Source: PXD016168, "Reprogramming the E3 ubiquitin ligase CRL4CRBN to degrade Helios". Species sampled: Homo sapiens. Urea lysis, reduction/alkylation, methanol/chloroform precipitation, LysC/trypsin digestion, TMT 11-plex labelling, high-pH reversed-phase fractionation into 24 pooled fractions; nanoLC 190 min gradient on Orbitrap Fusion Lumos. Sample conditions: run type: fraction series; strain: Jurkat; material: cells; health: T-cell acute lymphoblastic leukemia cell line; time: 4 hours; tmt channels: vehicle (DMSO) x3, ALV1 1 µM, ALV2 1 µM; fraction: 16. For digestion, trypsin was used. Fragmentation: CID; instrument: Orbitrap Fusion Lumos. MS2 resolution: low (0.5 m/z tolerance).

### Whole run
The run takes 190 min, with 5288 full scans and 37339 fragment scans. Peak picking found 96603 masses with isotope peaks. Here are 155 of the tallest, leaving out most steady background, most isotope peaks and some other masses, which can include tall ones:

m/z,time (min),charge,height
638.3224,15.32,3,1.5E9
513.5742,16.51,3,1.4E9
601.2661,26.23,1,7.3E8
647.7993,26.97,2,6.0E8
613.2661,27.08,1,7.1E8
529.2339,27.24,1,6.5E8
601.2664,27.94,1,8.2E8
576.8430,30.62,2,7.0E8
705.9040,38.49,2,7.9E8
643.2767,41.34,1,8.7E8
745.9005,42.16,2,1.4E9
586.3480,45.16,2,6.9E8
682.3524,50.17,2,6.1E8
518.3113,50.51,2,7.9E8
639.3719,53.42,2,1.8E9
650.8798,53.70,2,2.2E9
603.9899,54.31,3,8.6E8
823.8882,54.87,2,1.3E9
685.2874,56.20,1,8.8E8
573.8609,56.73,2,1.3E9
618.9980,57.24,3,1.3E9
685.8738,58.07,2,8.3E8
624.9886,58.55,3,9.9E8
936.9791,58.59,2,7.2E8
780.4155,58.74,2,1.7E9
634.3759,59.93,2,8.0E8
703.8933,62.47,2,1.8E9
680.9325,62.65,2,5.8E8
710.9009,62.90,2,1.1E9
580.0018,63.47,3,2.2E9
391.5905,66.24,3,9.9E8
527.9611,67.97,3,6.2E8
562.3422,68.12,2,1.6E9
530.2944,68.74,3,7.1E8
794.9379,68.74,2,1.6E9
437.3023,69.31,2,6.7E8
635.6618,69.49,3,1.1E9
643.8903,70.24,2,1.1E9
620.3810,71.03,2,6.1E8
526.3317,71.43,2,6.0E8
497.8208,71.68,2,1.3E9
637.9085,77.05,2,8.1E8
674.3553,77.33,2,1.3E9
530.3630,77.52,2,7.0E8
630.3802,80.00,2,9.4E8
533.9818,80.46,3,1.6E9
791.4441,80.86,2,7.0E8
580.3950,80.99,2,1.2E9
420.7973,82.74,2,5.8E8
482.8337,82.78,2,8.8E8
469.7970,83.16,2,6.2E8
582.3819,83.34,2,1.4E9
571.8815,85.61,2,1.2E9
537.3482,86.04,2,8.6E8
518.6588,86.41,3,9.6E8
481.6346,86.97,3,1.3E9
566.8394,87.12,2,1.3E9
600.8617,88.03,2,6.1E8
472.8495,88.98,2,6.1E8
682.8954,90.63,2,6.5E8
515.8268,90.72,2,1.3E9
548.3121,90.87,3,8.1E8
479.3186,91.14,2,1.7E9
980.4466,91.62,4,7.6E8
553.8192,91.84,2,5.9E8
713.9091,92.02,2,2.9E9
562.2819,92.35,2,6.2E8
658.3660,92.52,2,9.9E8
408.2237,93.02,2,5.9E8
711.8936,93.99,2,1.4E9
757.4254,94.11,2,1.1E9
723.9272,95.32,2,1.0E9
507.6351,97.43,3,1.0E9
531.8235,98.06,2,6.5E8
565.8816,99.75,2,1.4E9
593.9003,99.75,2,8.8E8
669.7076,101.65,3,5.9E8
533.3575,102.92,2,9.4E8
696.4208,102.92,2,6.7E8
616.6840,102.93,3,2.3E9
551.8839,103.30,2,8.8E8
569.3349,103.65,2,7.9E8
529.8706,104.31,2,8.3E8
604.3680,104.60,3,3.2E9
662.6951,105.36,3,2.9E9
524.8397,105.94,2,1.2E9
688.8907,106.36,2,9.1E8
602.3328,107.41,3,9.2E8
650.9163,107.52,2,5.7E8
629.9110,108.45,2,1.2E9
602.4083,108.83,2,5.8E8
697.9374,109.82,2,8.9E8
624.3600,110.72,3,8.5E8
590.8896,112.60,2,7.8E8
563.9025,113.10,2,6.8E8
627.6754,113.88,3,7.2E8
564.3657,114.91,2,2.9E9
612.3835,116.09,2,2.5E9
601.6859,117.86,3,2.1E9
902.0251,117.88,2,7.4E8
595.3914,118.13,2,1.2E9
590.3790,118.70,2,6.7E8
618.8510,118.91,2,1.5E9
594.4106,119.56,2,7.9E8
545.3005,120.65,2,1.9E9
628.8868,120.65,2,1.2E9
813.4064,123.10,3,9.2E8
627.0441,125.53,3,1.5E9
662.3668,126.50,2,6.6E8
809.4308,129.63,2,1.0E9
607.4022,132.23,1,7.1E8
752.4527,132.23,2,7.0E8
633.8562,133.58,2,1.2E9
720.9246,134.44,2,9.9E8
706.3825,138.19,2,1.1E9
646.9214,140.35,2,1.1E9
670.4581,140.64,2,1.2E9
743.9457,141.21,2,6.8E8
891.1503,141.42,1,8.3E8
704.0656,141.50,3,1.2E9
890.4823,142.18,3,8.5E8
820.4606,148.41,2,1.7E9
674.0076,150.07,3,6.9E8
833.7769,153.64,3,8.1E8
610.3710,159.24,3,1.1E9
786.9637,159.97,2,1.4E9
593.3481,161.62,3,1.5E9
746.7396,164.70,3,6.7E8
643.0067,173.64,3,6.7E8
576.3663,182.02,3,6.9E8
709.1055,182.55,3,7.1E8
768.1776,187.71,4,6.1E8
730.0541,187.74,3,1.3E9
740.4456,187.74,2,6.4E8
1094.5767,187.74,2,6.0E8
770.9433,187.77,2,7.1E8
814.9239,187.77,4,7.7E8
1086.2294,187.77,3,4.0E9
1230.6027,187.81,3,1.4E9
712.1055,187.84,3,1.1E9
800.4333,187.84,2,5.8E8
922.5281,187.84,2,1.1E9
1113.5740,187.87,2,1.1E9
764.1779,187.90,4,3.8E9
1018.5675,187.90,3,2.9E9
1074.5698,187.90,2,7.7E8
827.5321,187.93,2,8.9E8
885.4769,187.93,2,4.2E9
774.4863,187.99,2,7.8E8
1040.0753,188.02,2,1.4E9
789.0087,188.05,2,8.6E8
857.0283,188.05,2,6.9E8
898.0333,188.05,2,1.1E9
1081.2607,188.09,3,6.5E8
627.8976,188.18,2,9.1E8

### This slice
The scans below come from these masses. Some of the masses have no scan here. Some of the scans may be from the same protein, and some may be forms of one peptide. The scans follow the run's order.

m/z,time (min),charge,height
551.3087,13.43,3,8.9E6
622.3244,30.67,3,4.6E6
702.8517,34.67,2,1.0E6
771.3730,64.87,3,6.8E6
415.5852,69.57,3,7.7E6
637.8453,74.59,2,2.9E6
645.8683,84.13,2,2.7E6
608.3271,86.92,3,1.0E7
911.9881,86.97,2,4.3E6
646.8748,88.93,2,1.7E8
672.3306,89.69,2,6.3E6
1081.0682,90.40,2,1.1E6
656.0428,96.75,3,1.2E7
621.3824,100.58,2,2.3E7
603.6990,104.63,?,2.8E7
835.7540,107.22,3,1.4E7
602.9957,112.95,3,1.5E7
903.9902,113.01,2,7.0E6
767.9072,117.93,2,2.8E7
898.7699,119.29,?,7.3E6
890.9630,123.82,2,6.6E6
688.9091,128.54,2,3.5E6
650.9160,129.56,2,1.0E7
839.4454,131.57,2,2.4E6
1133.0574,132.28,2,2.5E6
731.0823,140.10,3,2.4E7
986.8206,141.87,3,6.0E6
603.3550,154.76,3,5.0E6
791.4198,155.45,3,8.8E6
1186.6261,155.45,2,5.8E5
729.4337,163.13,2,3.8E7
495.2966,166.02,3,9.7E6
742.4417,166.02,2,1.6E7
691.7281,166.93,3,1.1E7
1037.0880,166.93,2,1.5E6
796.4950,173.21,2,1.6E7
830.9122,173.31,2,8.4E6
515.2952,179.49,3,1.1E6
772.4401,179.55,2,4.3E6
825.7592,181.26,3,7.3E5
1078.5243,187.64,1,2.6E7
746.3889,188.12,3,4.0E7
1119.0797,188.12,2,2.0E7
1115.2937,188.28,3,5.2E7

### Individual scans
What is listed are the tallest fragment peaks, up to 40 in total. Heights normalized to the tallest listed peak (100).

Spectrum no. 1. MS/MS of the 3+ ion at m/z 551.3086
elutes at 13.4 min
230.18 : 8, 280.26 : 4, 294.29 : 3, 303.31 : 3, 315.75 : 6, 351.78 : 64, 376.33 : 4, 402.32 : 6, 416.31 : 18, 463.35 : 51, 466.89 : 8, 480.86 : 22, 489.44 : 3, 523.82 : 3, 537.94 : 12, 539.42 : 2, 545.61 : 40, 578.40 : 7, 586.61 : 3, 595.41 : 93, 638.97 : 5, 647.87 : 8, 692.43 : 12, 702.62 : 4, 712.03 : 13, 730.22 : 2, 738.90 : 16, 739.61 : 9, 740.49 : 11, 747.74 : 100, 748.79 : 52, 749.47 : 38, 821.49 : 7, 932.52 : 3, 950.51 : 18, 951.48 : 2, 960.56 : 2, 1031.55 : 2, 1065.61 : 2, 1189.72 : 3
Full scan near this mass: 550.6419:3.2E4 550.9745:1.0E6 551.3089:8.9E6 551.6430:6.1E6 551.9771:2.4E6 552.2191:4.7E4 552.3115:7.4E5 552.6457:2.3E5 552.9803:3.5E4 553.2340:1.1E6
Assignments:
376.33 → y1 +K[+229.1629]
463.35 → y2 +S
578.40 → y3 +D
692.43 → y4 +N
821.49 → y5 +E
950.51 → y6 +E
1065.61 → y7 +D
294.29 → b1++ +[+229.1629]-K[+229.1629]
702.62 → b2 +D
351.78 → b2++
416.31 → b3++ +E
960.56 → b4 +E
480.86 → b4++
537.94 → b5++ +N
1189.72 → b6 +D
595.41 → b6++
638.97 → b7++ +S
402.32 → y5-H2O++
932.52 → y6-H2O
466.89 → y6-H2O++
545.61 → precursor-H2O+++
951.48 → y6 isotope
Top hit: [+229.1629]-K[+229.1629]DEENDSK[+229.1629]
Reliability: near certain, 99%

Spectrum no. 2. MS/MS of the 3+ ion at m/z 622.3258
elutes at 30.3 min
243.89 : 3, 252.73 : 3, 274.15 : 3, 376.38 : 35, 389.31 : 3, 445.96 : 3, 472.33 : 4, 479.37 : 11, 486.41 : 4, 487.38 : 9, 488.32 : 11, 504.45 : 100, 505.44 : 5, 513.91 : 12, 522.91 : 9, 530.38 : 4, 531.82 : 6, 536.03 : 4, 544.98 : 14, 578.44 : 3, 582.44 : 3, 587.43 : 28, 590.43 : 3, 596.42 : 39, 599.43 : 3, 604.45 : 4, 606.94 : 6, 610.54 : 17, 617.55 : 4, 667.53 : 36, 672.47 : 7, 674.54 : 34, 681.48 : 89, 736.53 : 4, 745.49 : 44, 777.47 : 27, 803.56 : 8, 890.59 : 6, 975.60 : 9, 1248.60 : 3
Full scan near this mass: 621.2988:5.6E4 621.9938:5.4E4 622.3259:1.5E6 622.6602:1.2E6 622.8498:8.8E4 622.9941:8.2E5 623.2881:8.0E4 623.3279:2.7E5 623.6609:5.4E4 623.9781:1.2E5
Assignments:
376.38 → y1 +K[+229.1629]
504.45 → y2 +Q
252.73 → y2++
617.55 → y3 +I
674.54 → y4 +G
803.56 → y5 +E
890.59 → y6 +S
445.96 → y6++
544.98 → y8++ +PT
530.38 → b2 +[+229.1629]-HY
777.47 → b4 +SC[+57.0215]
389.31 → b4++
975.60 → b6 +PT
488.32 → b6++
531.82 → b7++ +S
596.42 → b8++ +E
1248.60 → b9 +G
681.48 → b10++ +I
745.49 → b11++ +Q
486.41 → y2-H2O
536.03 → y8-H2O++
479.37 → b6-H2O++
522.91 → b7-H2O++
587.43 → b8-H2O++
672.47 → b10-H2O++
736.53 → b11-H2O++
487.38 → y2-NH3 or y7-H2O++
505.44 → y2 isotope
Top hit: [+229.1629]-HYSC[+57.0215]PTSEGIQK[+229.1629]
Reliability: near certain, 99%

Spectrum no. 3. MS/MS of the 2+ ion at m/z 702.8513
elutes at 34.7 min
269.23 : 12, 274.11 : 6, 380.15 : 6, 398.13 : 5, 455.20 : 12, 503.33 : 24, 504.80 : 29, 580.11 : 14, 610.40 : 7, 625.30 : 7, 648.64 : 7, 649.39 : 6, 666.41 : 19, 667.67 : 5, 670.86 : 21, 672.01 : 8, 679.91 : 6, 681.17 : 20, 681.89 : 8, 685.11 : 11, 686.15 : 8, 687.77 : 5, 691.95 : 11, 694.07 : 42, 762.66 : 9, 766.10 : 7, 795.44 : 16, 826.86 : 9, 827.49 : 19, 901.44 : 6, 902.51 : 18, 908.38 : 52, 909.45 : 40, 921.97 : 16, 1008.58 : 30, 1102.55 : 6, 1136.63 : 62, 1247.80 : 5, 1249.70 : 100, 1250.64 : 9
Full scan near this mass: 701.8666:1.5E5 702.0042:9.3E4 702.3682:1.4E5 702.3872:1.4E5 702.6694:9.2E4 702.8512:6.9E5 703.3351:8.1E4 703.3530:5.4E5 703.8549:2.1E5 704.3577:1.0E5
Assignments:
269.23 → y2 +IH
610.40 → y5 +NVQ
902.51 → y7 +YE
503.33 → b3 +[+229.1629]-GTD
666.41 → b4 +Y
795.44 → b5 +E
1008.58 → b7 +NV
1136.63 → b8 +Q
1249.70 → b9 +I
380.15 → y3-NH3
649.39 → b4-NH3
694.07 → precursor-H2O++
1250.64 → b9 isotope
Top hit: [+229.1629]-GTDYENVQIH
Reliability: near certain, 99%

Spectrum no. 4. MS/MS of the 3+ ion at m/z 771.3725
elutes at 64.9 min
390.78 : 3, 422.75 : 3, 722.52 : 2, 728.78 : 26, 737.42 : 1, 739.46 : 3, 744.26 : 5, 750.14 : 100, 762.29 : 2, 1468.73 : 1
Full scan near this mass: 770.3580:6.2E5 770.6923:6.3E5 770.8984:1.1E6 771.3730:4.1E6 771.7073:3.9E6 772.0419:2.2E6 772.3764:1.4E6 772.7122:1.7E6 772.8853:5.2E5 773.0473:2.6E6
Assignments:
1468.73 → y11
422.75 → b5++
728.78 → b10-NH3++ or b10-H2O++
Top hit: [+229.1629]-M[+15.9949]VRPDNC[+57.0215]PEELYQLM[+15.9949]R
Reliability: toss-up, 60%

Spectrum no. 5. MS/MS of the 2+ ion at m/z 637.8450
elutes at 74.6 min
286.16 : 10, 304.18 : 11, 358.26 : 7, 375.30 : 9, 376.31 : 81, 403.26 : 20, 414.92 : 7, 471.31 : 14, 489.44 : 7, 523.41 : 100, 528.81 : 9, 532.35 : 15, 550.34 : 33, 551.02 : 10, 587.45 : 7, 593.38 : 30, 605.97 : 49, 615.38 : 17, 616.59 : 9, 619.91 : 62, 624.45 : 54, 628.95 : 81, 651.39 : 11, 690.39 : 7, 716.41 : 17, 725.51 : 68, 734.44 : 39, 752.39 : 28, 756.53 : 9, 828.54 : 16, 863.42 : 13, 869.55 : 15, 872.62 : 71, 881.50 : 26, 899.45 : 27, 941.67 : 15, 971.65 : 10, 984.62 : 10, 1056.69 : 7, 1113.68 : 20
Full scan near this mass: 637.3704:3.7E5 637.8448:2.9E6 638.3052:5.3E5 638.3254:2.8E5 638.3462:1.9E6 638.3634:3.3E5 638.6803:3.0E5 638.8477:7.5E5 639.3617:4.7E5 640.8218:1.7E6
Assignments:
376.31 → y1 +K[+229.1629]
523.41 → y2 +F
624.45 → y3 +T
725.51 → y4 +T
872.62 → y5 +F
971.65 → y6 +V
551.02 → y7++ +E
304.18 → b3 +SSE
403.26 → b4 +V
550.34 → b5 +F
651.39 → b6 +T
752.39 → b7 +T
899.45 → b8 +F
358.26 → y1-H2O
286.16 → b3-H2O
532.35 → b5-H2O
734.44 → b7-H2O
881.50 → b8-H2O
628.95 → precursor-H2O++
Top hit: SSEVFTTFK[+229.1629]
Reliability: near certain, 99%

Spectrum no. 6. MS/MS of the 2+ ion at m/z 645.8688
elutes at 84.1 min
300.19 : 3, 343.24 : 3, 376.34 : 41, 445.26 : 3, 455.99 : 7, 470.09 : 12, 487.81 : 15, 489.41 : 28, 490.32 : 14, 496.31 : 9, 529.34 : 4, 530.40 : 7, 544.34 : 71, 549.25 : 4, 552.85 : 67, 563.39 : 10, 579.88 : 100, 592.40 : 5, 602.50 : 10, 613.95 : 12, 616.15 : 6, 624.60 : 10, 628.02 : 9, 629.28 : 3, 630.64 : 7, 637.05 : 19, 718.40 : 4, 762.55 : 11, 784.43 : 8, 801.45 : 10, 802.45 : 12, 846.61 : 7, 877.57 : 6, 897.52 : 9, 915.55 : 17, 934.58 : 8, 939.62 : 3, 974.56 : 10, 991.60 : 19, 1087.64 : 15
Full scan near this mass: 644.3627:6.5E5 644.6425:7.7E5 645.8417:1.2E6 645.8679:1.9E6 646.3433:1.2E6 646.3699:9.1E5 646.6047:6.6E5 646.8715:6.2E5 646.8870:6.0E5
Assignments:
376.34 → y1 +K[+229.1629]
489.41 → y2 +L
602.50 → y3 +L
762.55 → y4 +C[+57.0215]
877.57 → y5 +D
934.58 → y6 +G
991.60 → y7 +G
496.31 → y7++
552.85 → y8++ +L
300.19 → b3 +SVL
529.34 → b6 +GGD
802.45 → b8 +C[+57.0215]L
915.55 → b9 +L
974.56 → y7-NH3
1087.64 → y8-NH3
784.43 → b8-H2O
897.52 → b9-H2O
637.05 → precursor-H2O++
Top hit: SVLGGDC[+57.0215]LLK[+229.1629]
Reliability: near certain, 99%

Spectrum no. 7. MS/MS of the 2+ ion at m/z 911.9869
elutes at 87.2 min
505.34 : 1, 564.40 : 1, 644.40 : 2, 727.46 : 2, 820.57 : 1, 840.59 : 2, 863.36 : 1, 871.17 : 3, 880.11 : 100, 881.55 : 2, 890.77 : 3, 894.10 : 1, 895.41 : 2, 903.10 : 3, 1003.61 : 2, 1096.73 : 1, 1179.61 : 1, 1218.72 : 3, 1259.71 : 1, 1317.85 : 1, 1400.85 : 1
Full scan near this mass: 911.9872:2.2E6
Assignments:
564.40 → y3 +TSK[+229.1629]
727.46 → y4 +Y
1218.72 → y8
820.57 → b5
1259.71 → b8 +YLY
903.10 → precursor-H2O++
Top hit: [+229.1629]-EM[+15.9949]VSQYLYTSK[+229.1629]
Reliability: very likely, 90%

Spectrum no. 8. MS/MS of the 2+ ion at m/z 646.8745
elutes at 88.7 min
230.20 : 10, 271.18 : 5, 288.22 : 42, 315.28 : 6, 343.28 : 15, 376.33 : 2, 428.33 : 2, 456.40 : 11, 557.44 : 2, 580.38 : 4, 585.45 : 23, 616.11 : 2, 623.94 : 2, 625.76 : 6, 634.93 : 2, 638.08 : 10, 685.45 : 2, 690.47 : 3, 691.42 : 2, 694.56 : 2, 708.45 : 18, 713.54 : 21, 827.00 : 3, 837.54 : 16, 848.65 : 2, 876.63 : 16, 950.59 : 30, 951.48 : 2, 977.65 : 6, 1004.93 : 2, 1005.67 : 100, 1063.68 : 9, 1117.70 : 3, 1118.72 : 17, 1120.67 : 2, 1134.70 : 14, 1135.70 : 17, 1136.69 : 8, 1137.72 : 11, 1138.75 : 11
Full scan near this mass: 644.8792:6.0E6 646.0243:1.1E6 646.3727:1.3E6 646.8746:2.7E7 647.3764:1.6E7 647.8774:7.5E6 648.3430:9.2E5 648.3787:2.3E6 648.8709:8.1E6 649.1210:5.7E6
Assignments:
288.22 → y2 +LR
580.38 → y4 +YE
708.45 → y5 +Q
837.54 → y6 +E
950.59 → y7 +I
343.28 → b1 +[+229.1629]-L
456.40 → b2 +I
585.45 → b3 +E
713.54 → b4 +Q
876.63 → b5 +Y
1005.67 → b6 +E
1118.72 → b7 +L
271.18 → y2-NH3
690.47 → y5-H2O
315.28 → a1
428.33 → a2
557.44 → a3
685.45 → a4
848.65 → a5
977.65 → a6
638.08 → precursor-H2O++
951.48 → y7 isotope
Top hit: [+229.1629]-LIEQYELR
Reliability: near certain, 99%

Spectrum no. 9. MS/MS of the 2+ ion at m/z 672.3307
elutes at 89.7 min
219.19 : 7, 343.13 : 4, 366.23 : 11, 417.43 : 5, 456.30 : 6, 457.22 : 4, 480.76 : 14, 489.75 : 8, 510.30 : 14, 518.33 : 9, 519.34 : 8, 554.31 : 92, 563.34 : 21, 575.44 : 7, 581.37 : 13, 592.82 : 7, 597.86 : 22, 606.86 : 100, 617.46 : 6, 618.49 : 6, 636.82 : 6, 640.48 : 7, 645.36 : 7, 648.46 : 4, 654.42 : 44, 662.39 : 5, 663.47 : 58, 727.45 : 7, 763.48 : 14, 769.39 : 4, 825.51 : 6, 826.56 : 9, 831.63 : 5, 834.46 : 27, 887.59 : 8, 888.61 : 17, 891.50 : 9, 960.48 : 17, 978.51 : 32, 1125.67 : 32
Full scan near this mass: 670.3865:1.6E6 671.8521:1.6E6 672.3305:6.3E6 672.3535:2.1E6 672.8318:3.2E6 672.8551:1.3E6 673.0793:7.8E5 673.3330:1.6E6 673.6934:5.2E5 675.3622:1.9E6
Assignments:
219.19 → y2 +SL
366.23 → y3 +F
510.30 → y5 +GS
581.37 → y6 +A
769.39 → y8 +ST
575.44 → b3 +[+229.1629]-ESE
662.39 → b4 +S
763.48 → b5 +T
834.46 → b6 +A
891.50 → b7 +G
978.51 → b8 +S
1125.67 → b9 +F
563.34 → y6-H2O
645.36 → b4-NH3
960.48 → b8-H2O
663.47 → precursor-H2O++
Top hit: [+229.1629]-ESESTAGSFSL
Reliability: near certain, 99%

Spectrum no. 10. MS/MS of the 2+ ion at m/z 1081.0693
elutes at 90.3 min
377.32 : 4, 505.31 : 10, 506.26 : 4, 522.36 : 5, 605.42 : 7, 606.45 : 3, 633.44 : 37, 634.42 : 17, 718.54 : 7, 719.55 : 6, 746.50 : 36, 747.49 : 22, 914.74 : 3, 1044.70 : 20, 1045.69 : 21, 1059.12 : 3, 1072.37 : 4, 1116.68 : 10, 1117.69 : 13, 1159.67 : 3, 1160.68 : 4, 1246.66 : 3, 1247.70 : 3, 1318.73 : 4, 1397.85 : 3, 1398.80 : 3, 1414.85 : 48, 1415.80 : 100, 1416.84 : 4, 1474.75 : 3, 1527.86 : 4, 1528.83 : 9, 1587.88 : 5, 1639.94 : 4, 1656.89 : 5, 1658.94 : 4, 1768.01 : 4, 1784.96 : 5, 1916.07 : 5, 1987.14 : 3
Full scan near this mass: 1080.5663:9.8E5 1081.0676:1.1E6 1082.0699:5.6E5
Assignments:
1045.69 → y9
1160.68 → y10 +D
1247.70 → y11 +S
1318.73 → y12 +A
1415.80 → y13 +P
1528.83 → y14 +I
1656.89 → y15 +Q
1784.96 → y16 +Q
377.32 → b1 +[+229.1629]-F
505.31 → b2 +Q
633.44 → b3 +Q
746.50 → b4 +I
914.74 → b6 +PA
1116.68 → b8 +SD
1474.75 → b11 +TQQ[+0.9840]
1587.88 → b12 +L
1658.94 → b13 +A
1916.07 → b15 +QE
1987.14 → b16 +A
1397.85 → y13-H2O
1639.94 → y15-NH3
1768.01 → y16-NH3
605.42 → a3
718.54 → a4
1072.37 → precursor-H2O++
506.26 → b2 isotope
634.42 → b3 isotope
747.49 → b4 isotope
1416.84 → y13 isotope
Top hit: [+229.1629]-FQQIPASDTQQ[+0.9840]LAQEAR
Reliability: toss-up, 50%
Not ruled out: [+229.1629]-FQQIPASDTQ[+0.9840]QLAQEAR, toss-up, 40%

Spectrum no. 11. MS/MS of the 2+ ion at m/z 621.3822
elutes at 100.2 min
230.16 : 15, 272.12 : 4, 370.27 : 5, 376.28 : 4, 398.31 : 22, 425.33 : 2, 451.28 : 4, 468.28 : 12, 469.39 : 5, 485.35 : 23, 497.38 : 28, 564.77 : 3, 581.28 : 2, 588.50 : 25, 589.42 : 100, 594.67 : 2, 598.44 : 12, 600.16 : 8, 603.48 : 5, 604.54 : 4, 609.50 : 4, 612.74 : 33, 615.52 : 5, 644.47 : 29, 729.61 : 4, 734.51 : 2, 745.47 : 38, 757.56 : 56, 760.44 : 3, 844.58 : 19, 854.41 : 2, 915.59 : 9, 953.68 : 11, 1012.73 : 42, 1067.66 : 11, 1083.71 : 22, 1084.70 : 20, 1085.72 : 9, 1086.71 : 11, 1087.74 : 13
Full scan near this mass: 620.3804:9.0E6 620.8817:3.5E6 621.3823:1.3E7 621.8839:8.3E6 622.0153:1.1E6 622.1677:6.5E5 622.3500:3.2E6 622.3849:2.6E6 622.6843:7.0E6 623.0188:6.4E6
Assignments:
485.35 → y4
598.44 → y5 +I
745.47 → y6 +F
844.58 → y7 +V
915.59 → y8 +A
398.31 → b2 +[+229.1629]-PA
497.38 → b3 +V
644.47 → b4 +F
757.56 → b5 +I
953.68 → b7 +PV
1067.66 → b8 +N
272.12 → y2-NH3
468.28 → y4-NH3
729.61 → a5
612.74 → precursor-H2O++
Top hit: [+229.1629]-PAVFIPVNR
Reliability: near certain, 99%

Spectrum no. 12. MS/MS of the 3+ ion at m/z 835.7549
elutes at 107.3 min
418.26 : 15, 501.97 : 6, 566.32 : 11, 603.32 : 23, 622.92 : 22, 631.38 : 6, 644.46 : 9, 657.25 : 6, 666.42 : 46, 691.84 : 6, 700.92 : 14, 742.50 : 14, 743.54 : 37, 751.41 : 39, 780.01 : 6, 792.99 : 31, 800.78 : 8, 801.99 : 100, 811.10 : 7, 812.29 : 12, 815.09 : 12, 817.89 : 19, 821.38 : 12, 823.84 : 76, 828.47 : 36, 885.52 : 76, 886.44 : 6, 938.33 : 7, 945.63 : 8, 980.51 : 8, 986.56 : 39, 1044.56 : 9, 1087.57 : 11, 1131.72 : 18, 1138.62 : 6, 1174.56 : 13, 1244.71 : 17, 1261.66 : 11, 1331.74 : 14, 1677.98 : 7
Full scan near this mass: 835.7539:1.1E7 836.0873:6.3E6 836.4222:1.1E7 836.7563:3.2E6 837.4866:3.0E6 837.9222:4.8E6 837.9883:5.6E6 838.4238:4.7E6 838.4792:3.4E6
Assignments:
418.26 → y4
603.32 → y6 +GQ
828.47 → y8 +PQ
885.52 → y9 +G
986.56 → y10 +T
1087.57 → y11 +T
1174.56 → y12 +S
1261.66 → y13 +S
631.38 → y13++
644.46 → b4
743.54 → b5 +V
945.63 → b7 +SD
501.97 → b8++ +G
1131.72 → b9 +E
566.32 → b9++
1244.71 → b10 +L
1331.74 → b11 +S
666.42 → b11++
811.10 → b14++ +STT
1677.98 → b15 +G
980.51 → b18++ +PQG
1044.56 → b19++ +Q
700.92 → b12-H2O++
751.41 → b13-H2O++
801.99 → b14-H2O++
886.44 → y9 isotope
Top hit: [+229.1629]-MVLAVSDGELSSTTGPQGQGEGR
Reliability: near certain, 99%

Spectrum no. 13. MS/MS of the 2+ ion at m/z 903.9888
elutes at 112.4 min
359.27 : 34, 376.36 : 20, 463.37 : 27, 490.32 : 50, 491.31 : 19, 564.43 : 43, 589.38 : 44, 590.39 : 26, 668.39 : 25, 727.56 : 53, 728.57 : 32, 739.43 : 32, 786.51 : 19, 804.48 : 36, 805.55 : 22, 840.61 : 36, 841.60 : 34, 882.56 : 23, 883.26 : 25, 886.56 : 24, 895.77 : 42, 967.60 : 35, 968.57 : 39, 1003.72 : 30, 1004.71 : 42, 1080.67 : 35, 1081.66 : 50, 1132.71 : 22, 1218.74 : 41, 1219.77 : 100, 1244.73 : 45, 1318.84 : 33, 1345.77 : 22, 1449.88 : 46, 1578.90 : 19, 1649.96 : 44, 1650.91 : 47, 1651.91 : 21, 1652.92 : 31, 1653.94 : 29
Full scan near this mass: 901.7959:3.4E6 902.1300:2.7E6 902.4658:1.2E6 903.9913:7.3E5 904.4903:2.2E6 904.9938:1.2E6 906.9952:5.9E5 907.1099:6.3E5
Against scan 7, the neutral mass is about 16.00 Da lighter. Recurring here: that scan's y3, y4 and y8. Moved by the same mass: that scan's b5 to 804.48.
Assignments:
376.36 → y1 +K[+229.1629]
463.37 → y2 +S
564.43 → y3 +T
727.56 → y4 +Y
840.61 → y5 +L
1003.72 → y6 +Y
1218.74 → y8 +SQ
359.27 → b1 +[+229.1629]-E
490.32 → b2 +M
589.38 → b3 +V
804.48 → b5 +SQ
967.60 → b6 +Y
1080.67 → b7 +L
786.51 → b5-H2O
491.31 → b2 isotope
728.57 → y4 isotope
805.55 → b5 isotope
Top hit: [+229.1629]-EMVSQYLYTSK[+229.1629]
Reliability: near certain, 99%

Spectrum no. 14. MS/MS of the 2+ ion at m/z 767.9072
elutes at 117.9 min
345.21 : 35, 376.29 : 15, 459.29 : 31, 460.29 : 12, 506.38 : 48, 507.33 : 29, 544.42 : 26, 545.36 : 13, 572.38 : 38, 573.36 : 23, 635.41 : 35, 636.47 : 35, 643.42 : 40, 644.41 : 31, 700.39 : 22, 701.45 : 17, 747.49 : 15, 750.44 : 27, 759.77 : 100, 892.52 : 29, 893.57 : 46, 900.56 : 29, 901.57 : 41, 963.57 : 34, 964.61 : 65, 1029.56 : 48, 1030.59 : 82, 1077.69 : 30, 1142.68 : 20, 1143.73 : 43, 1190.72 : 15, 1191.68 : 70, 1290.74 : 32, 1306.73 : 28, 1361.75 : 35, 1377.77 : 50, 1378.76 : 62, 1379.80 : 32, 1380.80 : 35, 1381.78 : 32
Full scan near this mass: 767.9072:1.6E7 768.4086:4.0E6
Assignments:
506.38 → y4
635.41 → y5 +E
892.52 → y8 +GAE
963.57 → y9 +A
1190.72 → y11 +NL
345.21 → b1 +[+229.1629]-N[+0.9840]
459.29 → b2 +N
572.38 → b3 +L
643.42 → b4 +A
700.39 → b5 +G
900.56 → b7 +AE
1029.56 → b8 +E
1142.68 → b9 +L
376.29 → y3-NH3
747.49 → y6-NH3
544.42 → a3
759.77 → precursor-NH3++
460.29 → b2 isotope
Top hit: [+229.1629]-N[+0.9840]NLAGAEELFAR
Reliability: very likely, 90%
Not ruled out: [+229.1629]-NN[+0.9840]LAGAEELFAR, long shot, 10%
Positional isomers that this scan does not fully resolve.

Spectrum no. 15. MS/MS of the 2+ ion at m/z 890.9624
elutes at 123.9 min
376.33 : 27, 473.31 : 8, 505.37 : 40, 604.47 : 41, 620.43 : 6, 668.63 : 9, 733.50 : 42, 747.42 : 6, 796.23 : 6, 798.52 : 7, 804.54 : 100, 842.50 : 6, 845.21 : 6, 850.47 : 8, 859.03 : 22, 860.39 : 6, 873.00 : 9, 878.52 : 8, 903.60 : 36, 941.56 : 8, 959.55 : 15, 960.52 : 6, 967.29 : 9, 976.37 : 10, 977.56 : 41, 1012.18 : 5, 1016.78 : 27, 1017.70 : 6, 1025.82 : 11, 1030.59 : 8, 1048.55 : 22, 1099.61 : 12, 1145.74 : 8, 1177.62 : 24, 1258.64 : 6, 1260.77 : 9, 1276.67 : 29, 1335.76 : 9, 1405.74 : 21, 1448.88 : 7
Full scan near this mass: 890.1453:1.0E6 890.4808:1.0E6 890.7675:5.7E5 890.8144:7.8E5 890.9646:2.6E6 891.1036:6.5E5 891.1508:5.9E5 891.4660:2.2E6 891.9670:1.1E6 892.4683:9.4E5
Assignments:
376.33 → y1 +K[+229.1629]
505.37 → y2 +E
604.47 → y3 +V
733.50 → y4 +E
804.54 → y5 +A
903.60 → y6 +V
1016.78 → y7 +L
1145.74 → y8 +E
1260.77 → y9 +D
1448.88 → y11 +ST
798.52 → y12++ +F
878.52 → b8
977.56 → b9 +V
1048.55 → b10 +A
1177.62 → b11 +E
1276.67 → b12 +V
1405.74 → b13 +E
747.42 → b7-H2O
860.39 → b8-H2O
959.55 → b9-H2O
1030.59 → b10-H2O
1258.64 → b12-H2O
850.47 → a8
1017.70 → y7 isotope
Top hit: GQFSTDELVAEVEK[+229.1629]
Reliability: near certain, 99%

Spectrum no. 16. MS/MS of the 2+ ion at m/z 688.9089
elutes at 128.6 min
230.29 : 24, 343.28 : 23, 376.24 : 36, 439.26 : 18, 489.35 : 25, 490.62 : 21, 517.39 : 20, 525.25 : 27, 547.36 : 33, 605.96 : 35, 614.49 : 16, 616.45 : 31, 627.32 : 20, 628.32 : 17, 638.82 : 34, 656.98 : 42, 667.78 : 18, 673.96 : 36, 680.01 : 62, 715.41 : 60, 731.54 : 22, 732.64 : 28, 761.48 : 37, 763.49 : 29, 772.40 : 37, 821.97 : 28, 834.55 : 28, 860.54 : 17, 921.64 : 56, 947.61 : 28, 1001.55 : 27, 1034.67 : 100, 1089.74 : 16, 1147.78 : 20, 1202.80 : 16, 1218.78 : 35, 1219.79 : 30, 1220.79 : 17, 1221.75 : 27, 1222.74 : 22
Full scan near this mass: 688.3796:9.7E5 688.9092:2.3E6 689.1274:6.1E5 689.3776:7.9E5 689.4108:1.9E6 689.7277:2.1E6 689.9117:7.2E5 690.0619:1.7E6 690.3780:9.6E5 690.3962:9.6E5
Assignments:
614.49 → y6
761.48 → y7 +F
860.54 → y8 +V
947.61 → y9 +S
1034.67 → y10 +S
343.28 → b1 +[+229.1629]-I
517.39 → b3 +SS
616.45 → b4 +V
763.49 → b5 +F
834.55 → b6 +A
921.64 → b7 +S
1089.74 → b9 +PA
1202.80 → b10 +L
439.26 → y4-NH3
489.35 → a3
680.01 → precursor-H2O++
Top hit: [+229.1629]-ISSVFASPALR
Reliability: near certain, 99%

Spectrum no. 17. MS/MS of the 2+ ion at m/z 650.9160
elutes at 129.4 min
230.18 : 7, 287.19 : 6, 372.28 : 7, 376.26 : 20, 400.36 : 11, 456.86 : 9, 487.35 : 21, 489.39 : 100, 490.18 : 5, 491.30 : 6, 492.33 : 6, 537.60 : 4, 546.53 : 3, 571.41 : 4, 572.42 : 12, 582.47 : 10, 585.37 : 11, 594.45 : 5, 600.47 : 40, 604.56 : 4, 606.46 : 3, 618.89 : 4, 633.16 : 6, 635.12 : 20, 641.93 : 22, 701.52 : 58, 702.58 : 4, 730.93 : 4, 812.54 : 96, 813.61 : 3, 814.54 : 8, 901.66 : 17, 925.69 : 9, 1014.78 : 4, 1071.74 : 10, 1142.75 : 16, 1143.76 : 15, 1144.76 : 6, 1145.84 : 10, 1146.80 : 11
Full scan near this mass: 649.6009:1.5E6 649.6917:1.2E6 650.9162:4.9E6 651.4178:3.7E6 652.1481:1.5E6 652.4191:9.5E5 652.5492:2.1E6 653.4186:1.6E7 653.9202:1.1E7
Assignments:
376.26 → y1 +K[+229.1629]
489.39 → y2 +I
604.56 → y3 +D
701.52 → y4 +P
814.54 → y5 +L
901.66 → y6 +S
1014.78 → y7 +L
287.19 → b1 +[+229.1629]-G
400.36 → b2 +L
487.35 → b3 +S
600.47 → b4 +L
812.54 → b6 +PD
925.69 → b7 +I
582.47 → b4-H2O
372.28 → a2
572.42 → a4
641.93 → precursor-H2O++
702.58 → y4 isotope
813.61 → b6 isotope
Top hit: [+229.1629]-GLSLPDIK[+229.1629]
Reliability: near certain, 99%

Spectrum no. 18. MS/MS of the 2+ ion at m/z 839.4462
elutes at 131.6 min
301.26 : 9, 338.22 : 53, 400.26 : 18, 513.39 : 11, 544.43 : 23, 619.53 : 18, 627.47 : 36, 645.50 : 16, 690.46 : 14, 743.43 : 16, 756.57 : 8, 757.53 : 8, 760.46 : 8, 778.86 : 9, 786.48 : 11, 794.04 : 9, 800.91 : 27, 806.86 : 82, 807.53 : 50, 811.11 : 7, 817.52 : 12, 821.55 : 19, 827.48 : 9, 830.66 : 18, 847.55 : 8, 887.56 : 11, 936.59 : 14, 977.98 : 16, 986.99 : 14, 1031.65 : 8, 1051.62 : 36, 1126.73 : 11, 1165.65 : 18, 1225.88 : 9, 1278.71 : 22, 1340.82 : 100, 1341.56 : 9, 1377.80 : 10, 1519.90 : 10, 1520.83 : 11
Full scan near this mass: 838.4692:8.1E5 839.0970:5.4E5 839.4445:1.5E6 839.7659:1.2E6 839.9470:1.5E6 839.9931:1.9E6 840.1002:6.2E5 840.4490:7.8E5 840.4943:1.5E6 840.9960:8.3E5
Assignments:
338.22 → y2 +YR
1051.62 → y8
1165.65 → y9 +N
1278.71 → y10 +L
1377.80 → y11 +V
301.26 → b1 +[+229.1629]-A
400.26 → b2 +V
513.39 → b3 +L
627.47 → b4 +N
1126.73 → b8
1225.88 → b9 +V
1340.82 → b10 +D
936.59 → y7-H2O
830.66 → precursor-H2O++
Top hit: [+229.1629]-AVLNPLC[+57.0215]Q[+0.9840]VDYR
Reliability: very likely, 95%

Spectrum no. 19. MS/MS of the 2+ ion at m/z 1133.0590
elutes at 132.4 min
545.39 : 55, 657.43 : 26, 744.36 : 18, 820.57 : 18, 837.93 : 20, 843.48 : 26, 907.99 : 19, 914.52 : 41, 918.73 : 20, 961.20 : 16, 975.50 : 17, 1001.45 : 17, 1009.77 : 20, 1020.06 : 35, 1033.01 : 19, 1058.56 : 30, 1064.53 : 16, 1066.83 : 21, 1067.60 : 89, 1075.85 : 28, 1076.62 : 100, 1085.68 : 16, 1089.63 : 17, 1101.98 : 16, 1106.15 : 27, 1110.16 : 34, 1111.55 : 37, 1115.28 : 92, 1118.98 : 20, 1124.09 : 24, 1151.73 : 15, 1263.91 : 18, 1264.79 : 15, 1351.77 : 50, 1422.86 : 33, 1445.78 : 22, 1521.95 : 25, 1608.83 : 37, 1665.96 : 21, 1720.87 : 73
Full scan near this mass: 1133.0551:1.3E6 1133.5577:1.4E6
Assignments: no assignments
Top hit: unidentified

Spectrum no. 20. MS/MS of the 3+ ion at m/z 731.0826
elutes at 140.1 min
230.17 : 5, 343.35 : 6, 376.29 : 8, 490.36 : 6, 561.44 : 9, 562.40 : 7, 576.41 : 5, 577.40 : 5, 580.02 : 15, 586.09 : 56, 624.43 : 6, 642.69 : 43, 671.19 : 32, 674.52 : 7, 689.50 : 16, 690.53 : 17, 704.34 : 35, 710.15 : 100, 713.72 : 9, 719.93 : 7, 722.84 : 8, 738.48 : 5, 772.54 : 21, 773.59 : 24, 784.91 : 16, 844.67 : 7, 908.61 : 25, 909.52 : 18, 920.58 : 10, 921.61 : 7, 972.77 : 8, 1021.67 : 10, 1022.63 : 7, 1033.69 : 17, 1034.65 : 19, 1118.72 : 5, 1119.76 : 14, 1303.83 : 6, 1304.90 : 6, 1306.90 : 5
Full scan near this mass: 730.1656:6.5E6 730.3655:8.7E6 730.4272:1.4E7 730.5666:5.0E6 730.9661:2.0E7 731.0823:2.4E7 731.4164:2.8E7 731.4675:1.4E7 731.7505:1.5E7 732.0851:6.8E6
Assignments:
376.29 → y1 +K[+229.1629]
624.43 → y3 +TM[+15.9949]
738.48 → y4 +N
908.61 → y6 +GL
1021.67 → y7 +L
580.02 → y8++ +H
920.58 → b6
1033.69 → b7 +I
586.09 → b8++ +H
642.69 → b9++ +L
671.19 → b10++ +G
909.52 → y6 isotope
921.61 → b6 isotope
1022.63 → y7 isotope
Top hit: [+229.1629]-TFQNSLIHLGLNTM[+15.9949]K[+229.1629]
Reliability: near certain, 99%

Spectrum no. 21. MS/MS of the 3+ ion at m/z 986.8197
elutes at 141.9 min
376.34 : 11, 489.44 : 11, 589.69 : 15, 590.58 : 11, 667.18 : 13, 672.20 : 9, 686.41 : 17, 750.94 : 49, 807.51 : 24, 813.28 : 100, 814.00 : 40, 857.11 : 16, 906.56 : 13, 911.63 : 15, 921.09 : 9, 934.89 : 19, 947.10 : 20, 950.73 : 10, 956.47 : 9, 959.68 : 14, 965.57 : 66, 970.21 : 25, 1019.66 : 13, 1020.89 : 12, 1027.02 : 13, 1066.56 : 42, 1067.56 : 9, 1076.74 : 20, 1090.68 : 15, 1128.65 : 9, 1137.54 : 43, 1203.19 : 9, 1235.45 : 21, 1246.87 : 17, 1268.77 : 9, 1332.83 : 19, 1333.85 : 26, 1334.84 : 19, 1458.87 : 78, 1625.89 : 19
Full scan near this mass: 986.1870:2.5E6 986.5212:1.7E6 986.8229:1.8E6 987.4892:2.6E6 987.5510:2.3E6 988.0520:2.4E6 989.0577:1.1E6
Assignments:
376.34 → y1 +K[+229.1629]
807.51 → y4 +WNM
906.56 → y5 +V
1019.66 → y6 +L
1090.68 → y7 +A
1246.87 → y9 +GV
1458.87 → y11 +PD
911.63 → y14++ +PHE
947.10 → y15++ +A
1066.56 → b7
1137.54 → b8 +A
686.41 → b10++ +PH
750.94 → b11++ +E
857.11 → b13++ +PD
934.89 → b15++ +GV
1027.02 → b17++ +AL
1076.74 → b18++ +V
489.44 → y2-H2O
1067.56 → b7 isotope
Top hit: [+229.1629]-SYNNNEDAPHEPDGVALVWNMK[+229.1629]
Reliability: very likely, 90%

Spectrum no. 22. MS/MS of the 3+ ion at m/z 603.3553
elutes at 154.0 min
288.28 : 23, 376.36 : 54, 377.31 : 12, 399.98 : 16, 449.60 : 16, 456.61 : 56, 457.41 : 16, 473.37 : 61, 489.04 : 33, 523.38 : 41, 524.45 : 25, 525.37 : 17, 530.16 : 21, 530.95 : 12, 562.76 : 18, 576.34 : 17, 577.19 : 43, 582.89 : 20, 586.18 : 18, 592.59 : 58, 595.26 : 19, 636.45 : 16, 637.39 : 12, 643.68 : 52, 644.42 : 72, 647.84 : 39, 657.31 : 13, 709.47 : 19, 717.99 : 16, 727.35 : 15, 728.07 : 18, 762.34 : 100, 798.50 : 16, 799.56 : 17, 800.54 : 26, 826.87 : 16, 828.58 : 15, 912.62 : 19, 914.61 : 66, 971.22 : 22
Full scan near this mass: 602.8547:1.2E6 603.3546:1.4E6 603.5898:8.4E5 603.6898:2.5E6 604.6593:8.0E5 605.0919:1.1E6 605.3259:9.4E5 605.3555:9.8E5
Assignments:
376.36 → y1 +K[+229.1629]
523.38 → y2 +M[+15.9949]
636.45 → y3 +L
449.60 → y5++ +FN
798.50 → b5
399.98 → b5++
456.61 → b6++ +I
530.16 → b7++ +F
643.68 → b9++ +NL
377.31 → y1 isotope
Top hit: [+229.1629]-AQQLQIFNLM[+15.9949]K[+229.1629]
Reliability: very likely, 90%

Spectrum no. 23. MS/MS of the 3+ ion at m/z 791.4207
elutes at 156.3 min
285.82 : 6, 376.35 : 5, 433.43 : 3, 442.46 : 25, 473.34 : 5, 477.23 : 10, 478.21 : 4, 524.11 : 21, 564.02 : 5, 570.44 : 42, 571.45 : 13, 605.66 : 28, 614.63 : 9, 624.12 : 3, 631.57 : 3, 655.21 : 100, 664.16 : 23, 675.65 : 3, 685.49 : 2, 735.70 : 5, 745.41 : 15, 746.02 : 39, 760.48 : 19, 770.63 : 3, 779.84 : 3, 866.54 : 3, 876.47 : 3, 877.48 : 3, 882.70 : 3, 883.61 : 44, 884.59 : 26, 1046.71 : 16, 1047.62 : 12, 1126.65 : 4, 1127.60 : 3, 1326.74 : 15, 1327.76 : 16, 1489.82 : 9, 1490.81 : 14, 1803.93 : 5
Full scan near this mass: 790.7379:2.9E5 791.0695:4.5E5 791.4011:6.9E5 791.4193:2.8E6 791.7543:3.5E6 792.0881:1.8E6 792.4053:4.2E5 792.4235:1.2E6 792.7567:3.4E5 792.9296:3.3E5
Assignments:
376.35 → y1 +K[+229.1629]
473.34 → y2 +P
570.44 → y3 +P
285.82 → y3++
685.49 → y4 +D
883.61 → y6 +PT
442.46 → y6++
1046.71 → y7 +Y
524.11 → y7++
624.12 → y9++ +TV
1126.65 → b7
564.02 → b7++
614.63 → b8++ +T
1326.74 → b9 +V
664.16 → b9++
1489.82 → b10 +Y
745.41 → b10++
605.66 → b8-H2O++
655.21 → b9-H2O++
571.45 → y3 isotope
884.59 → y6 isotope
1047.62 → y7 isotope
Top hit: [+229.1629]-YNTEEFITVYPTDPPK[+229.1629]
Reliability: near certain, 99%

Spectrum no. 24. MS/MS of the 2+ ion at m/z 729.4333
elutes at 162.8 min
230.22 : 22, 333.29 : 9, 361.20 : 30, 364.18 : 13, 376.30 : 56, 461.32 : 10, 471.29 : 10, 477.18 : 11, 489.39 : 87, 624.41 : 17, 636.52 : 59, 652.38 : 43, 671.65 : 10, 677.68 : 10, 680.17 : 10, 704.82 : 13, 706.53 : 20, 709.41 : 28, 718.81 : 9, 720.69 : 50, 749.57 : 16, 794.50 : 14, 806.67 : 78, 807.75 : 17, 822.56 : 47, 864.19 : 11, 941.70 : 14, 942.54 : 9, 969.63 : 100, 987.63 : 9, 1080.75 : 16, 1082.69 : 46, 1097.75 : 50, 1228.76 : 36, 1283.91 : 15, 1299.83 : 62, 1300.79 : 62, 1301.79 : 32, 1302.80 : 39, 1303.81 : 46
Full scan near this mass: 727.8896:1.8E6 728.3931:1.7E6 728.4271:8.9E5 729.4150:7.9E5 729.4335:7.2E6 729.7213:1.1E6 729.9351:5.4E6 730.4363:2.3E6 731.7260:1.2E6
Assignments:
376.30 → y1 +K[+229.1629]
489.39 → y2 +L
636.52 → y3 +F
749.57 → y4 +L
806.67 → y5 +G
969.63 → y6 +Y
1097.75 → y7 +Q
361.20 → b1 +[+229.1629]-M
652.38 → b3 +QY
709.41 → b4 +G
822.56 → b5 +L
1082.69 → b7 +FL
1080.75 → y7-NH3
471.29 → b2-H2O
333.29 → a1
461.32 → a2
624.41 → a3
794.50 → a5
720.69 → precursor-H2O++
807.75 → y5 isotope
Top hit: [+229.1629]-MQYGLFLK[+229.1629]
Reliability: near certain, 99%

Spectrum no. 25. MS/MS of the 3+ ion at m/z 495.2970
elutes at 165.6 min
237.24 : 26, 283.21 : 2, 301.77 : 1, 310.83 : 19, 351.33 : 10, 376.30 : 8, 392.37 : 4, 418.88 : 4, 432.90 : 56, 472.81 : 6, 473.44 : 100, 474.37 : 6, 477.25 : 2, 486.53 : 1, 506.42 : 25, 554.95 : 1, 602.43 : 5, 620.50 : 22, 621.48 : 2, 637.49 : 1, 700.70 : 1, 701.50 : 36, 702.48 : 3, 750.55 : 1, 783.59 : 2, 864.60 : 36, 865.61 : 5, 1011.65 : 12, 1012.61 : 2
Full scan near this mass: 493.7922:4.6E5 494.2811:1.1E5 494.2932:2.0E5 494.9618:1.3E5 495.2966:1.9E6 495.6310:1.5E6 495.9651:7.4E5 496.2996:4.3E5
Assignments:
376.30 → y1 +K[+229.1629]
473.44 → y2 +P
237.24 → y2++
620.50 → y3 +F
310.83 → y3++
783.59 → y4 +Y
392.37 → y4++
701.50 → b4
351.33 → b4++
864.60 → b5 +Y
432.90 → b5++
1011.65 → b6 +F
621.48 → y3 isotope
702.48 → b4 isotope
1012.61 → b6 isotope
Top hit: [+229.1629]-MIQVYFPK[+229.1629]
Reliability: near certain, 99%

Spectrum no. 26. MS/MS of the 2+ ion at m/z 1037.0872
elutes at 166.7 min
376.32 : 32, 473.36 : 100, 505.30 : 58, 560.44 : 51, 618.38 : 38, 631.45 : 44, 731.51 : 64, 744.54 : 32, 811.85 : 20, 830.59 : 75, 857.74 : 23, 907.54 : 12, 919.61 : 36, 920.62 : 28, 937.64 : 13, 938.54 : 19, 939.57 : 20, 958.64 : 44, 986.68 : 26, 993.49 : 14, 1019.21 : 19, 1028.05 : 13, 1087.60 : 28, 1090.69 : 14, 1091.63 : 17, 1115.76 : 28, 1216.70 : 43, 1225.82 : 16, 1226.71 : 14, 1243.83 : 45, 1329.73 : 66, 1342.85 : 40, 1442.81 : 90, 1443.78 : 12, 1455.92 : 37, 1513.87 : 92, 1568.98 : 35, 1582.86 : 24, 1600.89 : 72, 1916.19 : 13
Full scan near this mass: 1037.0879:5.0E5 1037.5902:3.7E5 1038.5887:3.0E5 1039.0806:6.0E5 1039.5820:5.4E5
Assignments:
376.32 → y1 +K[+229.1629]
473.36 → y2 +P
560.44 → y3 +S
631.45 → y4 +A
744.54 → y5 +L
857.74 → y6 +L
986.68 → y7 +E
1115.76 → y8 +E
1243.83 → y9 +Q
1342.85 → y10 +V
1455.92 → y11 +L
1568.98 → y12 +I
505.30 → b2 +[+229.1629]-C[+57.0215]D
618.38 → b3 +I
731.51 → b4 +L
830.59 → b5 +V
958.64 → b6 +Q
1087.60 → b7 +E
1216.70 → b8 +E
1329.73 → b9 +L
1442.81 → b10 +L
1513.87 → b11 +A
1600.89 → b12 +S
1225.82 → y9-H2O
1582.86 → b12-H2O
1028.05 → precursor-H2O++
1443.78 → b10 isotope
Top hit: [+229.1629]-C[+57.0215]DILVQEELLASPK[+229.1629]
Reliability: near certain, 99%

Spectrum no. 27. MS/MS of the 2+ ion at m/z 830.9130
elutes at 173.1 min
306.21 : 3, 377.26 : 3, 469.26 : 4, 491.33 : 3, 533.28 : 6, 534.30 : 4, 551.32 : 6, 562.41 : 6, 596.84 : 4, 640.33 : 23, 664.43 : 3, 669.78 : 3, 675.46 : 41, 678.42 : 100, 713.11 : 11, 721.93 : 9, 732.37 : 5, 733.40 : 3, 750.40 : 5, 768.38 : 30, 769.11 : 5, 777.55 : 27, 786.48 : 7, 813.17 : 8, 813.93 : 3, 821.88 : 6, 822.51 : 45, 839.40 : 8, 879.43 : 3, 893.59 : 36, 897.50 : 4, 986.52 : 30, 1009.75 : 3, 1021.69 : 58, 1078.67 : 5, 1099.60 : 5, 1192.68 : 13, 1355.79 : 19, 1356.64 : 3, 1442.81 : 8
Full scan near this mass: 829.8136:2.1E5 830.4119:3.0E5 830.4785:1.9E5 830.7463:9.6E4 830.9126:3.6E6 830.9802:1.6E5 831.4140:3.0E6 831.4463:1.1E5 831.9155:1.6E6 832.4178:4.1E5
Assignments:
306.21 → y3 +SEA
469.26 → y4 +Y
640.33 → y6 +GN
768.38 → y7 +Q
839.40 → y8 +A
986.52 → y9 +F
1099.60 → y10 +L
377.26 → b1 +[+229.1629]-F
491.33 → b2 +N
562.41 → b3 +A
675.46 → b4 +L
893.59 → b6 +FA
1021.69 → b7 +Q
1078.67 → b8 +G
1192.68 → b9 +N
1355.79 → b10 +Y
1442.81 → b11 +S
750.40 → y7-H2O
1356.64 → b10 isotope
Top hit: [+229.1629]-FNALFAQGNYSEA
Reliability: near certain, 99%

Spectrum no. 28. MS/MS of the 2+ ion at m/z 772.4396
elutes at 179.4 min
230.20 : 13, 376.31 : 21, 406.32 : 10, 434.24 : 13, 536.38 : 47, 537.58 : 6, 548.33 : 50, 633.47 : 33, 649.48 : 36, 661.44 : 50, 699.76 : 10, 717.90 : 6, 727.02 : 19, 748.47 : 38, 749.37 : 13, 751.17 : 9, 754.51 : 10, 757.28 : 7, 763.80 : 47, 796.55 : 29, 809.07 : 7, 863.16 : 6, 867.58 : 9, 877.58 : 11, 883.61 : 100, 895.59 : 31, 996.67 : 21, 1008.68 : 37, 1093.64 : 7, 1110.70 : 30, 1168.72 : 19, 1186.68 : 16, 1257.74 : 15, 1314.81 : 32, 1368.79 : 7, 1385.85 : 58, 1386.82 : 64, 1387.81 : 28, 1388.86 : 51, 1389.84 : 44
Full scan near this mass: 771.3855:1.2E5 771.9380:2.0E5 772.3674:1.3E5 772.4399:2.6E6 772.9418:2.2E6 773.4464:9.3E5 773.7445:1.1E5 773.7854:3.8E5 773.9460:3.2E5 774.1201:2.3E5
Assignments:
376.31 → y1 +K[+229.1629]
536.38 → y2 +C[+57.0215]
649.48 → y3 +L
796.55 → y4 +F
883.61 → y5 +S
996.67 → y6 +I
1110.70 → y7 +N
1257.74 → y8 +F
434.24 → b2 +[+229.1629]-GF
548.33 → b3 +N
661.44 → b4 +I
748.47 → b5 +S
895.59 → b6 +F
1008.68 → b7 +L
1168.72 → b8 +C[+57.0215]
1093.64 → y7-NH3
877.58 → b6-H2O
406.32 → a2
867.58 → a6
763.80 → precursor-H2O++
749.37 → b5 isotope
Top hit: [+229.1629]-GFNISFLC[+57.0215]K[+229.1629]
Reliability: near certain, 99%

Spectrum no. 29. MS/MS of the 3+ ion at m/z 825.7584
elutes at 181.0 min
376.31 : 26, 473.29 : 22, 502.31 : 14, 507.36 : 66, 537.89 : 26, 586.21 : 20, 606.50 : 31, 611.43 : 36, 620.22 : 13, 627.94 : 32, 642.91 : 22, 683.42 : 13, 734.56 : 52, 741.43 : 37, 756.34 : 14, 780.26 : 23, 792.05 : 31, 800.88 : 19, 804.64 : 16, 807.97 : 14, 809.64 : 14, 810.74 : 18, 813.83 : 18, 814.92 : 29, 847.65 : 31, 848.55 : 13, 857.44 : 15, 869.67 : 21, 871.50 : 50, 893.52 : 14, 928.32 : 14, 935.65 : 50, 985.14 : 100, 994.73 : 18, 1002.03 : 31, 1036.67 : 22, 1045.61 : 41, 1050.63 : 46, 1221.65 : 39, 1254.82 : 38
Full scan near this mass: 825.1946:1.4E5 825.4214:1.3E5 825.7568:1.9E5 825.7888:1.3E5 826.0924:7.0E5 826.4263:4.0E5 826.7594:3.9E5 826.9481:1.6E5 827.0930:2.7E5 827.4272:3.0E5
Assignments:
376.31 → y1 +K[+229.1629]
507.36 → y2 +M
606.50 → y3 +V
734.56 → y4 +Q
847.65 → y5 +I
994.73 → y6 +F
1254.82 → y8 +PY
627.94 → y8++
810.74 → y11++ +FAM[+15.9949]
502.31 → b6++
537.89 → b7++ +A
1221.65 → b8 +M[+15.9949]
611.43 → b8++
814.92 → b11++ +PYF
871.50 → b12++ +I
935.65 → b13++ +Q
985.14 → b14++ +V
1050.63 → b15++ +M
741.43 → b10++ or b4
848.55 → y5 isotope
Top hit: [+229.1629]-HNIM[+15.9949]DFAM[+15.9949]PYFIQVMK[+229.1629]
Reliability: near certain, 99%

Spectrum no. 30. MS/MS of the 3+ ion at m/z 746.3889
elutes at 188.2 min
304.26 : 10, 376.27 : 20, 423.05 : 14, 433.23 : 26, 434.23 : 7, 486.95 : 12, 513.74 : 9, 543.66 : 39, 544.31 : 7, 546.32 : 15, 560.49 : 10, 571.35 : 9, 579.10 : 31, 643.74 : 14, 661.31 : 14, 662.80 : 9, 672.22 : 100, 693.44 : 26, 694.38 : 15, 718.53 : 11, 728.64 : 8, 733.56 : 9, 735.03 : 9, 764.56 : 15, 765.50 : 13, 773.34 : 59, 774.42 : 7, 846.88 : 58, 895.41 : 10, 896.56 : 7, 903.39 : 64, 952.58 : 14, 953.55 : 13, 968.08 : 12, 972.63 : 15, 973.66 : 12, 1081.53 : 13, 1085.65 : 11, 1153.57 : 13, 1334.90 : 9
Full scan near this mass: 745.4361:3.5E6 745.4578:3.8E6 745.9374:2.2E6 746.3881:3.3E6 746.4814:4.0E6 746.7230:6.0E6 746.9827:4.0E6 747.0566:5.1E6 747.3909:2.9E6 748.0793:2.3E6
Assignments:
304.26 → y2 +ER
433.23 → y3 +E
546.32 → y4 +I
693.44 → y5 +F
895.41 → y7 +MA
952.58 → y8 +G
1081.53 → y9 +E
571.35 → b3 +[+229.1629]-LLD
423.05 → b6++ +MAA
972.63 → b7 +Q
486.95 → b7++
1085.65 → b8 +I
579.10 → b9++ +A
643.74 → b10++ +E
672.22 → b11++ +G
773.34 → b13++ +MA
846.88 → b14++ +F
903.39 → b15++ +I
728.64 → b12-H2O++
434.23 → y3 isotope
896.56 → y7 isotope
Top hit: [+229.1629]-LLDMAAQIAEGMAFIEER
Reliability: near certain, 99%

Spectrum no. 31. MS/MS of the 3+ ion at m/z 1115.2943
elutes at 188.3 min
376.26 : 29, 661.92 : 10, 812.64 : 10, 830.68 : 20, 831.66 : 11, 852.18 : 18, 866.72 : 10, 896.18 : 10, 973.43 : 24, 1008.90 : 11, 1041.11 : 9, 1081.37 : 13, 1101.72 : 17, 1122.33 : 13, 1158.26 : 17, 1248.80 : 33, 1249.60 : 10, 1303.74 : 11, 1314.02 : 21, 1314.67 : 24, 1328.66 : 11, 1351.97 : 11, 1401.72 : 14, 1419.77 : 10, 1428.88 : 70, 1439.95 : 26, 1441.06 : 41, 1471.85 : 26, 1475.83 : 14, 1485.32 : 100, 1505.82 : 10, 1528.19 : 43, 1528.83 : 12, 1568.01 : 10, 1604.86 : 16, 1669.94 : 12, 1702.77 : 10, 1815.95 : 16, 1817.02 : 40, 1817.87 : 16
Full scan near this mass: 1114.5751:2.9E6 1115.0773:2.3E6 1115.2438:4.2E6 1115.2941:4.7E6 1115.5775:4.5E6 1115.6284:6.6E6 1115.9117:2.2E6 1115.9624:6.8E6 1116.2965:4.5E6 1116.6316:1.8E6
Assignments:
376.26 → y1 +K[+229.1629]
830.68 → y5
1101.72 → y8 +ASL
1471.85 → y12
1528.83 → y13 +G
1815.95 → b14
1122.33 → b19++
1314.67 → b23++
1248.80 → b22-H2O++
1475.83 → b26-H2O++
831.66 → y5 isotope
Top hit: [+229.1629]-VSLNNNPVSWVQTFGAEGLASLLDILK[+229.1629]
Reliability: very likely, 90%

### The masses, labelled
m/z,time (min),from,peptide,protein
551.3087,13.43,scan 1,[+229.1629]-K[+229.1629]DEENDSK[+229.1629],DYNC1I2
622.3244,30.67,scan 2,[+229.1629]-HYSC[+57.0215]PTSEGIQK[+229.1629],TBC1D2B
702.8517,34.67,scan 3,[+229.1629]-GTDYENVQIH,CHAMP1
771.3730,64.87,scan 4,[+229.1629]-M[+15.9949]VRPDNC[+57.0215]PEELYQLM[+15.9949]R (uncertain),"LCK, if the peptide is right"
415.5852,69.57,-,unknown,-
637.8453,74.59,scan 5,SSEVFTTFK[+229.1629],TXLNA
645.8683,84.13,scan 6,SVLGGDC[+57.0215]LLK[+229.1629],CSK
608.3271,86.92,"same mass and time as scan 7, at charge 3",[+229.1629]-EM[+15.9949]VSQYLYTSK[+229.1629],DIAPH1
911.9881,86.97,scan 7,[+229.1629]-EM[+15.9949]VSQYLYTSK[+229.1629],DIAPH1
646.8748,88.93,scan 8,[+229.1629]-LIEQYELR,TXLNA
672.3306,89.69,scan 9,[+229.1629]-ESESTAGSFSL,LCK
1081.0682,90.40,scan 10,[+229.1629]-FQQIPASDTQQ[+0.9840]LAQEAR (uncertain),RGS14
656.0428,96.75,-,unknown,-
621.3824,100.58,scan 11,[+229.1629]-PAVFIPVNR,DHX37
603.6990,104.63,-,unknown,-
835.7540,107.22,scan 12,[+229.1629]-MVLAVSDGELSSTTGPQGQGEGR,RGS14
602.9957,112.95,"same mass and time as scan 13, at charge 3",[+229.1629]-EMVSQYLYTSK[+229.1629],DIAPH1
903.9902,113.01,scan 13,[+229.1629]-EMVSQYLYTSK[+229.1629],DIAPH1
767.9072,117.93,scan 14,[+229.1629]-N[+0.9840]NLAGAEELFAR (site uncertain),CLTC
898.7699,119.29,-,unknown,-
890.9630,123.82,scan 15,GQFSTDELVAEVEK[+229.1629],CLTC (or a close relative)
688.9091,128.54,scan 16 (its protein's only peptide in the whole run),[+229.1629]-ISSVFASPALR,UBASH3A (rests on one peptide)
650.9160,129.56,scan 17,[+229.1629]-GLSLPDIK[+229.1629],RGS14
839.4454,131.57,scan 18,[+229.1629]-AVLNPLC[+57.0215]Q[+0.9840]VDYR,SEC23A (or a close relative)
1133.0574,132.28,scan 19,unknown,-
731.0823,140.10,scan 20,[+229.1629]-TFQNSLIHLGLNTM[+15.9949]K[+229.1629],AFG2A
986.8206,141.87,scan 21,[+229.1629]-SYNNNEDAPHEPDGVALVWNMK[+229.1629],DYNC1I2 (or a close relative)
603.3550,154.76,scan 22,[+229.1629]-AQQLQIFNLM[+15.9949]K[+229.1629],RGS14
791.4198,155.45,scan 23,[+229.1629]-YNTEEFITVYPTDPPK[+229.1629],OTULIN
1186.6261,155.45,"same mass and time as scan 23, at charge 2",[+229.1629]-YNTEEFITVYPTDPPK[+229.1629],OTULIN
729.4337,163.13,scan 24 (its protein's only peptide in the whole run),[+229.1629]-MQYGLFLK[+229.1629],PRIM2 (rests on one peptide)
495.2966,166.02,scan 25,[+229.1629]-MIQVYFPK[+229.1629],MRPS22
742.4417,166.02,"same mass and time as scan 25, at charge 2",[+229.1629]-MIQVYFPK[+229.1629],MRPS22
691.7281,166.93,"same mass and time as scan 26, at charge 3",[+229.1629]-C[+57.0215]DILVQEELLASPK[+229.1629],CHAMP1
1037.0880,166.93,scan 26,[+229.1629]-C[+57.0215]DILVQEELLASPK[+229.1629],CHAMP1
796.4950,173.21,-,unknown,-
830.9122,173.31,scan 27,[+229.1629]-FNALFAQGNYSEA,CLTC
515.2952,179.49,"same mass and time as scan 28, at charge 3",[+229.1629]-GFNISFLC[+57.0215]K[+229.1629],DIAPH1
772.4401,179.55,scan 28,[+229.1629]-GFNISFLC[+57.0215]K[+229.1629],DIAPH1
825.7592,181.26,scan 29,[+229.1629]-HNIM[+15.9949]DFAM[+15.9949]PYFIQVMK[+229.1629],CLTC
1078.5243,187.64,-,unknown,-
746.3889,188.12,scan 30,[+229.1629]-LLDMAAQIAEGMAFIEER,LCK
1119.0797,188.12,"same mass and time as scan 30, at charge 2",[+229.1629]-LLDMAAQIAEGMAFIEER,LCK
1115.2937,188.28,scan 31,[+229.1629]-VSLNNNPVSWVQTFGAEGLASLLDILK[+229.1629],DIAPH1

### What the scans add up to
- Scans 1 and 21: 2 peptides of Cytoplasmic dynein 1 intermediate chain 2 (DYNC1I2, Q13409). These scans cover residues 195-202 and 298-319 of its 638 residues. 1 of the peptides could also come from a close relative.
- Scans 3 and 26: 2 peptides of Chromosome alignment-maintaining phosphoprotein 1 (CHAMP1, Q96JM3). These scans cover residues 23-32 and 592-605 of its 812 residues.
- Scans 5 and 8: 2 peptides of Alpha-taxilin (TXLNA, P40222). These scans cover residues 312-319 and 404-412 of its 546 residues.
- Scans 7, 13, 28 and 31: 3 peptides of Protein diaphanous homolog 1 (DIAPH1, O60610). These scans cover residues 123-133, 170-196 and 998-1006 of its 1272 residues.
- Scans 9 and 30: 2 peptides of Tyrosine-protein kinase Lck (LCK, P06239). These scans cover residues 155-165 and 341-358 of its 509 residues. Scan 4 may belong here too.
- Scans 10, 12, 17 and 22: 4 peptides of Regulator of G-protein signaling 14 (RGS14, O43566). These scans cover residues 15-37, 103-119, 157-167 and 336-343 of its 566 residues.
- Scans 14, 15, 27 and 29: 4 peptides of Clathrin heavy chain 1 (CLTC, Q00610). These scans cover residues 355-366, 368-380, 838-851 and 1589-1604 of its 1675 residues. 1 of the peptides could also come from a close relative.